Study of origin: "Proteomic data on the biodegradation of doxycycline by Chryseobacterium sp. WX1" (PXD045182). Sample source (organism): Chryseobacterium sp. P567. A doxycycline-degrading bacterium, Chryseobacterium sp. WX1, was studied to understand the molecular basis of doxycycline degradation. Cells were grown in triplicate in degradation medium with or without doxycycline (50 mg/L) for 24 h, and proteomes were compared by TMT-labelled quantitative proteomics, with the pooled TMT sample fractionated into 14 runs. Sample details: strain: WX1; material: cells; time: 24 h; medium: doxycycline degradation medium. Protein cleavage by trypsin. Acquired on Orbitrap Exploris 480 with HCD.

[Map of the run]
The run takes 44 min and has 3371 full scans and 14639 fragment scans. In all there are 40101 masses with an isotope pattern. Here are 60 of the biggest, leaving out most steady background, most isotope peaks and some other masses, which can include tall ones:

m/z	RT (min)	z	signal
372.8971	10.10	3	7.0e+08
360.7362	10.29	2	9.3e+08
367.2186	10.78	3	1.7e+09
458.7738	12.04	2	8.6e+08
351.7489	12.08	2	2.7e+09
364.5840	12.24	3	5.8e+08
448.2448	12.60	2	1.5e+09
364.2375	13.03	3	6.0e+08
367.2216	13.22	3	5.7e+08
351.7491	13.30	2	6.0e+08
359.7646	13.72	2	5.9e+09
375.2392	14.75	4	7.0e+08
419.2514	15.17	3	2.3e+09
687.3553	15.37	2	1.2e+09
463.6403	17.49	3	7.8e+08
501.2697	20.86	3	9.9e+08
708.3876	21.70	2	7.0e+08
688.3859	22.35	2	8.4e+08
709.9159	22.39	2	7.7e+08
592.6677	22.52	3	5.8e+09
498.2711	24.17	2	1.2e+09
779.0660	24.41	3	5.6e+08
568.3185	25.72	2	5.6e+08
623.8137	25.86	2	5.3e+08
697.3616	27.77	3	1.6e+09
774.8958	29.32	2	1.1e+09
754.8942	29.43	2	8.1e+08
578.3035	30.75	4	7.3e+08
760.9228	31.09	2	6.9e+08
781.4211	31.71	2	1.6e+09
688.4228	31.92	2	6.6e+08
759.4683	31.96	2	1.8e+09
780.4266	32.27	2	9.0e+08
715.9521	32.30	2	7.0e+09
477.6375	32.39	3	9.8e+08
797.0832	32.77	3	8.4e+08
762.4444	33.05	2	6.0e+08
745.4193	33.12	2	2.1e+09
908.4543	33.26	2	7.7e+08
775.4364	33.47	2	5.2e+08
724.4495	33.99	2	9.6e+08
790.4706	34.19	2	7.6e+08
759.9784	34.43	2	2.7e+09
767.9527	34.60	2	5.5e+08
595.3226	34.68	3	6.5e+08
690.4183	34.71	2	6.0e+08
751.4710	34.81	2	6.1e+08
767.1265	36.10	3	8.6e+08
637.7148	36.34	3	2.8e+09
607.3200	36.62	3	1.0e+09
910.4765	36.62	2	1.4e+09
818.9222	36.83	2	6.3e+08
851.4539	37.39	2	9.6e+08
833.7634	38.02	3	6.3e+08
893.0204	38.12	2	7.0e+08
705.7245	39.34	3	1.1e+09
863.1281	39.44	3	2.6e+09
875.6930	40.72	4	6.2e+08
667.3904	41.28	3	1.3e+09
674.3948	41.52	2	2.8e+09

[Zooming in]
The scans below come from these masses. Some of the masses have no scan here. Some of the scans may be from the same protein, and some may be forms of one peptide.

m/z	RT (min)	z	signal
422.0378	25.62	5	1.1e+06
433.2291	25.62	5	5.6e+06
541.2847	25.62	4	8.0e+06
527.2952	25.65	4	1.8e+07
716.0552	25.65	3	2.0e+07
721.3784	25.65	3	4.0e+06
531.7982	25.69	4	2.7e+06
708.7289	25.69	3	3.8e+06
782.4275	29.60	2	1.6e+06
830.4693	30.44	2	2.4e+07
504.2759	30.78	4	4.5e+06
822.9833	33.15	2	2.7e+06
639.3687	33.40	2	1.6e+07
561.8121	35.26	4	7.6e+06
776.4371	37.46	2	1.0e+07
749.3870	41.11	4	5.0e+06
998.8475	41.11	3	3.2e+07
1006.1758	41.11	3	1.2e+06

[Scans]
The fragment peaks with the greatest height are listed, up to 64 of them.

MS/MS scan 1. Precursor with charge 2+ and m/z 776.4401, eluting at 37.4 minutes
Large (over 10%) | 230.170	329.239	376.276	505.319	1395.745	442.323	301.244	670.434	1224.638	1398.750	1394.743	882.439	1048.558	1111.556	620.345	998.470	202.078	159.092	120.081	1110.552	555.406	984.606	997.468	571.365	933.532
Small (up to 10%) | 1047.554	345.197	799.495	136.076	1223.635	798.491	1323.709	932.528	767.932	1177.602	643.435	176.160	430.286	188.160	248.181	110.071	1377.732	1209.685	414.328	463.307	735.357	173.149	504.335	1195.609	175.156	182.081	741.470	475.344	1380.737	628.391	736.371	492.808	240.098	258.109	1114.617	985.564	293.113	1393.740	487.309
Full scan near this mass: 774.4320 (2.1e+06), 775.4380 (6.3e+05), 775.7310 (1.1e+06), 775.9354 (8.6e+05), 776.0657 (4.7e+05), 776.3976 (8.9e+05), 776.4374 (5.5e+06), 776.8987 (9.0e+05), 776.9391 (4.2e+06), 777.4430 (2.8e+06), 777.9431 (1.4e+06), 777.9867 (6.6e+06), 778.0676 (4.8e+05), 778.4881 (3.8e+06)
Ranked matches:
1) (+229.16)-VILDFDDEK(+229.16)	99%
Source protein: Small ribosomal subunit protein bS1 (AOB46_04880, A0A0N1KSP9, Chryseobacterium indologenes)
Peak identities:
imm F 120.081
intact tag 230.170
a1 301.244
b1 329.239
y1 376.276
a2 414.328
b2 442.323
y2-H2O 487.309
y2 505.319
b3 555.406
y3 620.345
b4 670.434
b5-H2O 799.495
y5 882.439
b6 932.528
y6 997.468
b7 1047.554
y7 1110.552
y8 1223.635

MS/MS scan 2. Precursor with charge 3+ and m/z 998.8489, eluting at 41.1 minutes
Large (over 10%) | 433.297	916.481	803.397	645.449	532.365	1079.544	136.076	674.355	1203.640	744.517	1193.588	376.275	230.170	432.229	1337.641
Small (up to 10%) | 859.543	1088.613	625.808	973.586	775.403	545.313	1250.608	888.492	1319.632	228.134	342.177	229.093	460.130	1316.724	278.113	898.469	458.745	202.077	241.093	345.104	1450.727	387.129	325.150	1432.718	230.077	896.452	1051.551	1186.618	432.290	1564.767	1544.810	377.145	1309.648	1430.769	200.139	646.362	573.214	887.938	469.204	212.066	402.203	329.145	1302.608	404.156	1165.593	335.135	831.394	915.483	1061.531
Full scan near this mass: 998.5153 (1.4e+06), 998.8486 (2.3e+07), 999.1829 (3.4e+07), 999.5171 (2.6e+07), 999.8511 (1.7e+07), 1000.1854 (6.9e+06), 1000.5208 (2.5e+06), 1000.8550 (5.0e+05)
Ranked matches:
1) (+229.16)-SDLEEIYNGSLNNLDDNDVLVGK(+229.16)	99%
Source protein: Small ribosomal subunit protein bS1 (AOB46_04880, A0A0N1KSP9, Chryseobacterium indologenes)
Peak identities:
imm Y 136.076
int(LN-CO) 200.139
int(LN) 228.134
int(NN) 229.093
int(DN) 230.077
intact tag 230.170
int(YN) 278.113
int(NDV) 329.145
int(YNG) 335.135
int(LNN) 342.177
int(DDN) 345.104
y1 376.275
b2 432.229
y2 433.297
int(DDND) 460.130
y3 532.365
b3 545.313
y4 645.449
a4 646.362
b4 674.355
y5 744.517
a5 775.403
b5 803.397
y6 859.543
a6 888.492
b6-H2O 898.469
b6 916.481
y7 973.586
a7 1051.551
b7-H2O 1061.531
b7 1079.544
y8 1088.613
a8 1165.593
y9-NH3 1186.618
b8 1193.588
y9 1203.640
b9 1250.608
a10 1309.648
y10 1316.724
b10-H2O 1319.632
b10 1337.641
y11 1430.769
b11-H2O 1432.718
b11 1450.727
y12 1544.810
b12 1564.767

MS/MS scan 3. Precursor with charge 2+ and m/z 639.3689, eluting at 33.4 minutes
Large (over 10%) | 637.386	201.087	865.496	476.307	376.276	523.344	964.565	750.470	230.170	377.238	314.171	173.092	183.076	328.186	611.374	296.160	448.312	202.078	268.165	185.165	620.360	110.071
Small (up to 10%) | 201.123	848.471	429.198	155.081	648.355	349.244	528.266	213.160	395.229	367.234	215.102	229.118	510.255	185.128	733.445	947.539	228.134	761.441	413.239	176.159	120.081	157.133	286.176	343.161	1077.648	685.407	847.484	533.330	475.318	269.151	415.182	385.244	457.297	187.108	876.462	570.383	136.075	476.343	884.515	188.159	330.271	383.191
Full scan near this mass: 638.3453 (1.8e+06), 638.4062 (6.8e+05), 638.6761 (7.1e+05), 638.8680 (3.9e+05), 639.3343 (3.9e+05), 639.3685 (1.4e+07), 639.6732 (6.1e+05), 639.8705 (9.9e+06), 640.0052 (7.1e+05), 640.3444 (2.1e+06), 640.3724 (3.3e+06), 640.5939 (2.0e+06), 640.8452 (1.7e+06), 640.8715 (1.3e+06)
Ranked matches:
1) EAIVDINFK(+229.16)	99%
Source protein: Small ribosomal subunit protein bS1 (AOB46_04880, A0A0N1KSP9, Chryseobacterium indologenes)
Peak identities:
imm F 120.081
int(AI-CO) 157.133
a2 173.092
b2-H2O 183.076
int(AI) 185.128
int(IV-CO) 185.165
int(VD-CO) 187.108
b2 201.087
int(DI-CO) 201.123
int(IV) 213.160
int(VD) 215.102
int(IN) 228.134
int(DI) 229.118
intact tag 230.170
a3 286.176
b3-H2O 296.160
b3 314.171
int(IVD) 328.186
int(DIN) 343.161
y1 376.276
a4 385.244
b4-H2O 395.229
b4 413.239
b5-H2O 510.255
y2 523.344
b5 528.266
y3-NH3 620.360
y3 637.386
y4-NH3 733.445
y4 750.470
y5-H2O 847.484
y5-NH3 848.471
y5 865.496
y6-NH3 947.539
y6 964.565
y7 1077.648

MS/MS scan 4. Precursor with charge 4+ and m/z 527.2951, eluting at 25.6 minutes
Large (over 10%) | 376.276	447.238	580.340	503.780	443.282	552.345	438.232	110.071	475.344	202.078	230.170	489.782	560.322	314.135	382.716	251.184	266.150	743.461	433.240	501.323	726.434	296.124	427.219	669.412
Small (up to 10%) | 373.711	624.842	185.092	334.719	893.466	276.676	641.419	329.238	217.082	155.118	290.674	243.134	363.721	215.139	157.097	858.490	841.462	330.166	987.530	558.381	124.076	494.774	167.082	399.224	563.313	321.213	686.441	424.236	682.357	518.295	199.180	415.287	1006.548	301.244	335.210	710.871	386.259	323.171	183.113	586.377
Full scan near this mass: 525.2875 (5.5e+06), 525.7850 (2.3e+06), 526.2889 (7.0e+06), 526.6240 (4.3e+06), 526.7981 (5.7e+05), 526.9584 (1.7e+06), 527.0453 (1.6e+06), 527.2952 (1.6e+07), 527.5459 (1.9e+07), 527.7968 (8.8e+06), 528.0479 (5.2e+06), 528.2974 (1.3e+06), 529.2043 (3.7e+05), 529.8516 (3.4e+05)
Ranked matches:
1) (+229.16)-VNHPSEILEDGQT(-18.01)VK(+229.16)	90%
Source protein: Small ribosomal subunit protein bS1 (AOB46_04880, A0A0N1KSP9, Chryseobacterium indologenes)
Peak identities:
imm H 110.071
int(T(-18.01)V-CO) 155.118
int(PS-CO) 157.097
int(PS-H2O) 167.082
int(T(-18.01)V) 183.113
int(PS) 185.092
int(EI-CO) 215.139
int(SE) 217.082
intact tag 230.170
int(EI) 243.134
b3++ 290.674
int(PSE-H2O) 296.124
a1 301.244
int(PSE) 314.135
b1 329.238
int(SEI) 330.166
y4-H2O++ 334.719
y4-NH3++ 335.210
y5-NH3++ 363.721
b5-H2O++ 373.711
y1 376.276
b5++ 382.716
a2 415.287
int(PSEI) 427.219
b6-H2O++ 438.232
b2 443.282
b6++ 447.238
y2 475.344
b7-H2O++ 494.774
b7++ 503.780
a3 552.345
y3 558.381
b8++ 560.322
b3-NH3 563.313
b3 580.340
b9++ 624.842
y4-NH3 669.412
b10++ 682.357
y4 686.441
b11++ 710.871
y5-NH3 726.434
y5 743.461
y6-NH3 841.462
y6 858.490
b6 893.466
y7 987.530
b7 1006.548

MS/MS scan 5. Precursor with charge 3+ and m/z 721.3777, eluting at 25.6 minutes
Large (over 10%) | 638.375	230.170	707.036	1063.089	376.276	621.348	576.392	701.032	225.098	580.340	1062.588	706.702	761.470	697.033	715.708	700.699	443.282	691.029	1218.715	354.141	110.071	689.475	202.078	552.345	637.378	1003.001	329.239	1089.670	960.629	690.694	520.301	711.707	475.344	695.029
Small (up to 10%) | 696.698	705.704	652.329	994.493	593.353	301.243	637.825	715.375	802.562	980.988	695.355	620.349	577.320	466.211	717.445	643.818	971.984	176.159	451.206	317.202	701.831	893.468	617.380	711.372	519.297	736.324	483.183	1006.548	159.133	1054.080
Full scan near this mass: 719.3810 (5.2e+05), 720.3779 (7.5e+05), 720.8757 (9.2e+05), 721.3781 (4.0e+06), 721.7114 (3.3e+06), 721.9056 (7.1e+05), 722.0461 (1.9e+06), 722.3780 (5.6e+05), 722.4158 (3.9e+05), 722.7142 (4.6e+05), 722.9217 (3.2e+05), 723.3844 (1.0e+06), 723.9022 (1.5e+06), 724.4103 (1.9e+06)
Relative to scan 4, this peptide measures about 55.96 Da heavier. Shared peaks include that scan's b1, b2, b3, y1 and y2.
Ranked matches:
1) (+229.16)-VNHPSEILEDGQTVK(+229.16) with a calcium ion in place of two protons (+37.947 Da) (unlocalised)	90%
Source protein: Small ribosomal subunit protein bS1 (AOB46_04880, A0A0N1KSP9, Chryseobacterium indologenes)
Peak identities:
imm H 110.071
intact tag 230.170
a1 301.243
b1 329.239
y1 376.276
b2 443.282
b6++ 466.211
y2 475.344
a3 552.345
y3 576.392
b3 580.340
b9++ 643.818
precursor-H2O+++ 715.375
precursor-NH3+++ 715.708
y5 761.470

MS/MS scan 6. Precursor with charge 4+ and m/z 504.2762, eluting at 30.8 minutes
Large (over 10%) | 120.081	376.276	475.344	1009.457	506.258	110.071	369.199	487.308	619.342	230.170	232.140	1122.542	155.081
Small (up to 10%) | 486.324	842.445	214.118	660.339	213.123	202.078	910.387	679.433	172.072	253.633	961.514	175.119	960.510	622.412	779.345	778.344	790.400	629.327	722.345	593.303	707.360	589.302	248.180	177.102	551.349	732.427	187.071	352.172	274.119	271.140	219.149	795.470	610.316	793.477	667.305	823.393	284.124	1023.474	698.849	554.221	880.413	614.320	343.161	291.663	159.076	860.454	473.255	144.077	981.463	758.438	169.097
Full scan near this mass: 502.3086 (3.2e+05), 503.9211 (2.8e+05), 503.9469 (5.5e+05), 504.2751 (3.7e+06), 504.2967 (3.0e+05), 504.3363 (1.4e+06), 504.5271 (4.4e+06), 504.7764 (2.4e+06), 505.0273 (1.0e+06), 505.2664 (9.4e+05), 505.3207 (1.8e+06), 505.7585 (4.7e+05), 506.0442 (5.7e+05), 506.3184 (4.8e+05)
Ranked matches:
1) VNELHETGEIVNGFVK(+229.16)	99%
Source protein: Small ribosomal subunit protein bS1 (AOB46_04880, A0A0N1KSP9, Chryseobacterium indologenes)
Peak identities:
imm H 110.071
imm F 120.081
int(NG-CO) 144.077
int(TG) 159.076
int(NG) 172.072
int(GE) 187.071
b2 214.118
intact tag 230.170
int(VNG) 271.140
b3 343.161
y1 376.276
y2 475.344
b5 593.303
y3 622.412
y4 679.433
b6 722.345
y5 793.477
b7 823.393
b8 880.413
a9 981.463
b9 1009.457
b10 1122.542

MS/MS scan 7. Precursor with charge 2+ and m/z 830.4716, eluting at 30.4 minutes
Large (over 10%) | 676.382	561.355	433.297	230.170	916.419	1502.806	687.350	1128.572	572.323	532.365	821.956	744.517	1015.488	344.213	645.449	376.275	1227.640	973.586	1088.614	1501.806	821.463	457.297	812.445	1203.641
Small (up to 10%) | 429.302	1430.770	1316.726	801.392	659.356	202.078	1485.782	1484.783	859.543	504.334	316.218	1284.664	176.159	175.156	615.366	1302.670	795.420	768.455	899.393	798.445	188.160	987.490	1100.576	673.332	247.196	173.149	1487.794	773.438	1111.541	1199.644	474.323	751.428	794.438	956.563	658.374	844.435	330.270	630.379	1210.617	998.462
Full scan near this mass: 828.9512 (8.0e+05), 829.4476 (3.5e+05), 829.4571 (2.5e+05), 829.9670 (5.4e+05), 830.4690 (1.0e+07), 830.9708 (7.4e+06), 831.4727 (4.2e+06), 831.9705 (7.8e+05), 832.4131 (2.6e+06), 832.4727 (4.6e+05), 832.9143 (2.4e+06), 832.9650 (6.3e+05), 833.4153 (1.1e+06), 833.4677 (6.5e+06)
Relative to scan 2, the neutral mass is about 1334.60 Da lighter. The peaks in common include that scan's y3, y4, y5, y6, y7, y8, y9 and y10.
Ranked matches:
1) (+229.16)-NLDDNDVLVGK(+229.16)	99%
Source protein: Small ribosomal subunit protein bS1 (AOB46_04880, A0A0N1KSP9, Chryseobacterium indologenes)
Peak identities:
intact tag 230.170
a1 316.218
b1 344.213
y1 376.275
a2 429.302
y2 433.297
b2 457.297
y3 532.365
b3 572.323
y4 645.449
a4 659.356
b4 687.350
y5 744.517
b5 801.392
precursor-H2O++ 821.463
precursor-NH3++ 821.956
y6 859.543
b6-NH3 899.393
b6 916.419
y7-NH3 956.563
y7 973.586
a7 987.490
b7-NH3 998.462
b7 1015.488
y8 1088.614
a8 1100.576
b8-NH3 1111.541
b8 1128.572
a9 1199.644
y9 1203.641
b9-NH3 1210.617
b9 1227.640
b10 1284.664
y10 1316.726

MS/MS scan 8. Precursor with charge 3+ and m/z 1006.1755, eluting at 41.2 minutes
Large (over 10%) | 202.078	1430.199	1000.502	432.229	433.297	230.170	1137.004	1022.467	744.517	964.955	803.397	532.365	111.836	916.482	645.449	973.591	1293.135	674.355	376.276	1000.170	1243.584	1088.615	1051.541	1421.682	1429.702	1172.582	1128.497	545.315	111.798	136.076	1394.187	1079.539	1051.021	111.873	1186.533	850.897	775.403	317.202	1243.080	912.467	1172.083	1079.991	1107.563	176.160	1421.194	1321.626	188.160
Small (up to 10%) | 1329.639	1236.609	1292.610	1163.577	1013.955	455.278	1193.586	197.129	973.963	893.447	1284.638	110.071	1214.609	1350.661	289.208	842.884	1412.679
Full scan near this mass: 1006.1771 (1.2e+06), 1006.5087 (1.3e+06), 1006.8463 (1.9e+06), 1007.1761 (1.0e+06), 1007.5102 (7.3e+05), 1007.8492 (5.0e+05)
Relative to scan 2, the neutral mass is about 21.98 Da heavier. The peaks in common include that scan's b8, y1, y2, y3, y4, y5, y7 and y8.
Ranked matches:
1) (+229.16)-SDLEEIYNGSLNNLDDNDVLVGK(+229.16) with a sodium ion in place of a proton (+21.982 Da); the site is not settled	90%
Source protein: Small ribosomal subunit protein bS1 (AOB46_04880, A0A0N1KSP9, Chryseobacterium indologenes)
Peak identities:
imm Y 136.076
intact tag 230.170
a1 289.208
b1 317.202
y1 376.276
b2 432.229
y2 433.297
y3 532.365
b3 545.315
y4 645.449
b4 674.355
y5 744.517
a5 775.403
b5 803.397
y15++ 912.467
b6 916.482
y7 973.591
precursor-H2O+++ 1000.170
precursor-NH3+++ 1000.502
y17++ 1051.021
b7 1079.539
y8 1088.615
y18++ 1107.563
y19-NH3++ 1163.577
y19++ 1172.083
y19++ isotope 1172.582
b8 1193.586
y20++ 1236.609
y21-NH3++ 1284.638
y22++ 1350.661

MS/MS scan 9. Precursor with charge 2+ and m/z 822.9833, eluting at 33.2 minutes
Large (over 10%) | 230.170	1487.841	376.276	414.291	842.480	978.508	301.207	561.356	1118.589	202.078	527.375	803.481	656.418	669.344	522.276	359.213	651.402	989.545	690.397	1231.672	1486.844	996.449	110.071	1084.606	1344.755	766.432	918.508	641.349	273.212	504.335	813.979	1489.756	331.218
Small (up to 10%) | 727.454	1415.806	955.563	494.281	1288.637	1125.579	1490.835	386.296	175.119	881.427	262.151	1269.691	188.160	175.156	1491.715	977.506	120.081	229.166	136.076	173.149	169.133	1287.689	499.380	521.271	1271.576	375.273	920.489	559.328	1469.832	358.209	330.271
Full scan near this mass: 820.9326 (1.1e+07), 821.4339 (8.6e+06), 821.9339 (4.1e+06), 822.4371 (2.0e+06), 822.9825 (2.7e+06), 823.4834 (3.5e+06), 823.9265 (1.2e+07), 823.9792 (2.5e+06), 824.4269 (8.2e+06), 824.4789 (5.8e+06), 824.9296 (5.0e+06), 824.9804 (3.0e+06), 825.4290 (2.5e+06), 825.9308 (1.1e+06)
Ranked matches:
1) (+229.16)-ALIEADIEGQK(+229.16)	99%
Source protein: Small ribosomal subunit protein bS1 (AOB46_04880, A0A0N1KSP9, Chryseobacterium indologenes)
Peak identities:
intact tag 230.170
a1 273.212
b1 301.207
y1 376.276
a2 386.296
b2 414.291
a3 499.380
y2 504.335
b3 527.375
y3 561.356
b4 656.418
y4 690.397
b5 727.454
y5 803.481
precursor-H2O++ 813.979
b6 842.480
y6 918.508
b7 955.563
y7 989.545
b8 1084.606
y8 1118.589
y9 1231.672
b10 1269.691
y10 1344.755

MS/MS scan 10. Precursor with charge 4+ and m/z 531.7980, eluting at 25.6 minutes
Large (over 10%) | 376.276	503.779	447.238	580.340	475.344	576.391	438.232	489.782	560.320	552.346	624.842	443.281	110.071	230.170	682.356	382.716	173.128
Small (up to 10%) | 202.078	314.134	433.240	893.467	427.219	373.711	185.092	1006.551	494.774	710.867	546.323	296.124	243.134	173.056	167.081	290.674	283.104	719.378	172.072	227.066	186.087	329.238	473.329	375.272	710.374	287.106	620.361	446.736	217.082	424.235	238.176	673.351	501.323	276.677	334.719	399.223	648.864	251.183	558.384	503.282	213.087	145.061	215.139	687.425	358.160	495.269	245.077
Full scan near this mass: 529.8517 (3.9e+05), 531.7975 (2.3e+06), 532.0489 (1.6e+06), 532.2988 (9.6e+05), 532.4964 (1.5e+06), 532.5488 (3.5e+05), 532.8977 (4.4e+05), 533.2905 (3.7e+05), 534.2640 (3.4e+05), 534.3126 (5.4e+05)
Relative to scan 4, this peptide measures about 18.01 Da heavier. The peaks in common include that scan's b7, b7++, b8++, b9++, b10++, b11++, y1 and y2. Shifted by that mass: scan 4's y3 to 576.391.
Ranked matches:
1) (+229.16)-VNHPSEILEDGQTVK(+229.16)	99%
Source protein: Small ribosomal subunit protein bS1 (AOB46_04880, A0A0N1KSP9, Chryseobacterium indologenes)
Peak identities:
imm H 110.071
int(DG-CO) 145.061
int(PS-H2O) 167.081
int(DG) 173.056
int(PS) 185.092
int(GQ) 186.087
int(EI-CO) 215.139
int(SE) 217.082
int(ED-H2O) 227.066
intact tag 230.170
y2++ 238.176
int(EI) 243.134
int(ED) 245.077
b3++ 290.674
int(PSE-H2O) 296.124
int(PSE) 314.134
b1 329.238
int(LED) 358.160
b5-H2O++ 373.711
y1 376.276
b5++ 382.716
int(PSEI) 427.219
b6-H2O++ 438.232
b2 443.281
b6++ 447.238
y2 475.344
b7-H2O++ 494.774
b7-NH3++ 495.269
b7++ 503.779
a3 552.346
y3-H2O 558.384
b8++ 560.320
y3 576.391
b3 580.340
b9++ 624.842
b10-H2O++ 673.351
b10++ 682.356
y4-NH3 687.425
b11++ 710.867
b6 893.467
b7 1006.551

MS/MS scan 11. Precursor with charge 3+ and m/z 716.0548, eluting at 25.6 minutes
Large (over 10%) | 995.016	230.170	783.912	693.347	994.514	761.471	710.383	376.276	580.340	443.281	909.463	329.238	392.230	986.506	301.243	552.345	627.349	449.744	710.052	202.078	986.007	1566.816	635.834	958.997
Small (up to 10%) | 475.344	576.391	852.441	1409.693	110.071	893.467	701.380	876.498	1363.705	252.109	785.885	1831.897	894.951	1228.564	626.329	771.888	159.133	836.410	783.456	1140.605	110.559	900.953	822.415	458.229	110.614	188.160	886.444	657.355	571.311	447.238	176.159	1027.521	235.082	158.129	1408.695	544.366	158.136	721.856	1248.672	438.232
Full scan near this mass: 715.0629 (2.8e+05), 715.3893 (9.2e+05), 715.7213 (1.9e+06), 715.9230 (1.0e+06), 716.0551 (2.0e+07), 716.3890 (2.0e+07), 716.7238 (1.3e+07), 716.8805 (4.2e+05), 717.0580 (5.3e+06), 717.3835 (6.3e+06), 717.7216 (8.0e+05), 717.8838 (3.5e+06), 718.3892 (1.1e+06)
Relative to scan 10, this peptide measures about 21.98 Da heavier. Recurring here: scan 10's b1, b2, b3, b6, b6++, y1, y2 and y3. Moved by the same mass, divided by the ion's charge: scan 10's b10++ to 693.347, b11++ to 721.856.
Ranked matches:
1) (+229.16)-VNHPSEILEDGQTVK(+229.16), carrying a sodium ion in place of a proton (+21.982 Da) at an undetermined site	90%
Source protein: Small ribosomal subunit protein bS1 (AOB46_04880, A0A0N1KSP9, Chryseobacterium indologenes)
Peak identities:
imm H 110.071
intact tag 230.170
int(NH) 252.109
a1 301.243
b1 329.238
y1 376.276
b6-H2O++ 438.232
b2 443.281
b6++ 447.238
y6++ 449.744
y2 475.344
a3 552.345
y3 576.391
b3 580.340
y9++ 627.349
b10++ 693.347
precursor-H2O+++ 710.052
precursor-NH3+++ 710.383
b11++ 721.856
y5 761.471
y12++ 783.912
b12++ 785.885
b13++ 836.410
y13++ 852.441
b6 893.467
y14-NH3++ 900.953
y14++ 909.463
y7 1027.521
y8 1140.605
b9 1248.672
y12 1566.816

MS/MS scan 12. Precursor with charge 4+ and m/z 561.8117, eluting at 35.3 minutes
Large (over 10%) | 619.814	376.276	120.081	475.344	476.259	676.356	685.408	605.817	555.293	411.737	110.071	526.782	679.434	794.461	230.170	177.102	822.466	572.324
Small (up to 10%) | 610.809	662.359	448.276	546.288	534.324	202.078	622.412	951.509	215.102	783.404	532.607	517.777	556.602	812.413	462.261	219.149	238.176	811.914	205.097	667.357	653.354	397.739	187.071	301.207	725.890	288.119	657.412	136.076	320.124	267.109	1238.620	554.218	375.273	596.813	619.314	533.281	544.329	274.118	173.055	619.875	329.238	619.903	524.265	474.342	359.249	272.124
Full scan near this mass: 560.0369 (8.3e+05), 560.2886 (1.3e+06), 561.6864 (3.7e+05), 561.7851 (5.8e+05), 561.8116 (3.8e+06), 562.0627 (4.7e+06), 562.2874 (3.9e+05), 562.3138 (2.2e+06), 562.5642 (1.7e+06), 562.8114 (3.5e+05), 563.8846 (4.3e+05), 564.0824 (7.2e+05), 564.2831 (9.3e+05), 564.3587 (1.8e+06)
Against scan 6, this peptide measures about 230.14 Da heavier. The peaks in common include scan 6's y1, y2, y3 and y4.
Ranked matches:
1) (+229.16)-VNELHETGEIVN(+0.98)GFVK(+229.16)	99%
Source protein: Small ribosomal subunit protein bS1 (AOB46_04880, A0A0N1KSP9, Chryseobacterium indologenes)
Peak identities:
imm H 110.071
imm F 120.081
int(N(+0.98)G) 173.055
int(GF-CO) 177.102
int(GE) 187.071
int(GF) 205.097
int(VN(+0.98)) 215.102
intact tag 230.170
y2++ 238.176
int(HE) 267.109
int(VN(+0.98)G) 272.124
int(ETG) 288.119
int(N(+0.98)GF) 320.124
b1 329.238
y1-NH3 359.249
y1 376.276
b5++ 411.737
y2 475.344
b6++ 476.259
b7-H2O++ 517.777
b7++ 526.782
a3 544.329
b8-H2O++ 546.288
b8++ 555.293
b3 572.324
b9-H2O++ 610.809
b9++ 619.814
y3 622.412
a4 657.412
b10-H2O++ 667.357
b10++ 676.356
y4 679.434
b4 685.408
b11++ 725.890
b12++ 783.404
y5 794.461
b13++ 811.914
b13++ isotope 812.413
b5 822.466
b6 951.509
b9 1238.620

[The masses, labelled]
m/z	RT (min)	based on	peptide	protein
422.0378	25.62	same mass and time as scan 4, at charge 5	(+229.16)-VNHPSEILEDGQT(-18.01)VK(+229.16)	Small ribosomal subunit protein bS1 (A0A0N1KSP9)
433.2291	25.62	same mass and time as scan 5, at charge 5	(+229.16)-VNHPSEILEDGQTVK(+229.16) + a calcium ion in place of two protons (+37.947 Da) (site open)	Small ribosomal subunit protein bS1 (A0A0N1KSP9)
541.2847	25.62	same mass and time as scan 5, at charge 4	(+229.16)-VNHPSEILEDGQTVK(+229.16) plus a calcium ion in place of two protons (+37.947 Da), site not determined	Small ribosomal subunit protein bS1 (A0A0N1KSP9)
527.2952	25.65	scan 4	(+229.16)-VNHPSEILEDGQT(-18.01)VK(+229.16)	Small ribosomal subunit protein bS1 (A0A0N1KSP9)
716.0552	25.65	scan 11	(+229.16)-VNHPSEILEDGQTVK(+229.16), carrying a sodium ion in place of a proton (+21.982 Da) at an undetermined site	Small ribosomal subunit protein bS1 (A0A0N1KSP9)
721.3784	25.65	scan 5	(+229.16)-VNHPSEILEDGQTVK(+229.16) with a calcium ion in place of two protons (+37.947 Da) (unlocalised)	Small ribosomal subunit protein bS1 (A0A0N1KSP9)
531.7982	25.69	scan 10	(+229.16)-VNHPSEILEDGQTVK(+229.16)	Small ribosomal subunit protein bS1 (A0A0N1KSP9)
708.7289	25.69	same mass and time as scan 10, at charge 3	(+229.16)-VNHPSEILEDGQTVK(+229.16)	Small ribosomal subunit protein bS1 (A0A0N1KSP9)
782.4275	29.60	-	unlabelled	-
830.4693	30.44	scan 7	(+229.16)-NLDDNDVLVGK(+229.16)	Small ribosomal subunit protein bS1 (A0A0N1KSP9)
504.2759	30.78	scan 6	VNELHETGEIVNGFVK(+229.16)	Small ribosomal subunit protein bS1 (A0A0N1KSP9)
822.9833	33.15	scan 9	(+229.16)-ALIEADIEGQK(+229.16)	Small ribosomal subunit protein bS1 (A0A0N1KSP9)
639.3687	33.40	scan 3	EAIVDINFK(+229.16)	Small ribosomal subunit protein bS1 (A0A0N1KSP9)
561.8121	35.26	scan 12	(+229.16)-VNELHETGEIVN(+0.98)GFVK(+229.16)	Small ribosomal subunit protein bS1 (A0A0N1KSP9)
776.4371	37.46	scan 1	(+229.16)-VILDFDDEK(+229.16)	Small ribosomal subunit protein bS1 (A0A0N1KSP9)
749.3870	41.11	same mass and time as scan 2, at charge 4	(+229.16)-SDLEEIYNGSLNNLDDNDVLVGK(+229.16)	Small ribosomal subunit protein bS1 (A0A0N1KSP9)
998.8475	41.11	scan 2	(+229.16)-SDLEEIYNGSLNNLDDNDVLVGK(+229.16)	Small ribosomal subunit protein bS1 (A0A0N1KSP9)
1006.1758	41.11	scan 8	(+229.16)-SDLEEIYNGSLNNLDDNDVLVGK(+229.16) + a sodium ion in place of a proton (+21.982 Da) (site open)	Small ribosomal subunit protein bS1 (A0A0N1KSP9)

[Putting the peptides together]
- Scans 1, 2, 3, 4, 5, 6, 7, 8, 9, 10, 11 and 12: 7 peptides of Small ribosomal subunit protein bS1 (AOB46_04880, A0A0N1KSP9, Chryseobacterium indologenes). These scans cover residues 39-61, 69-77, 129-144, 203-213, 259-273 and 275-283 of its 596 residues.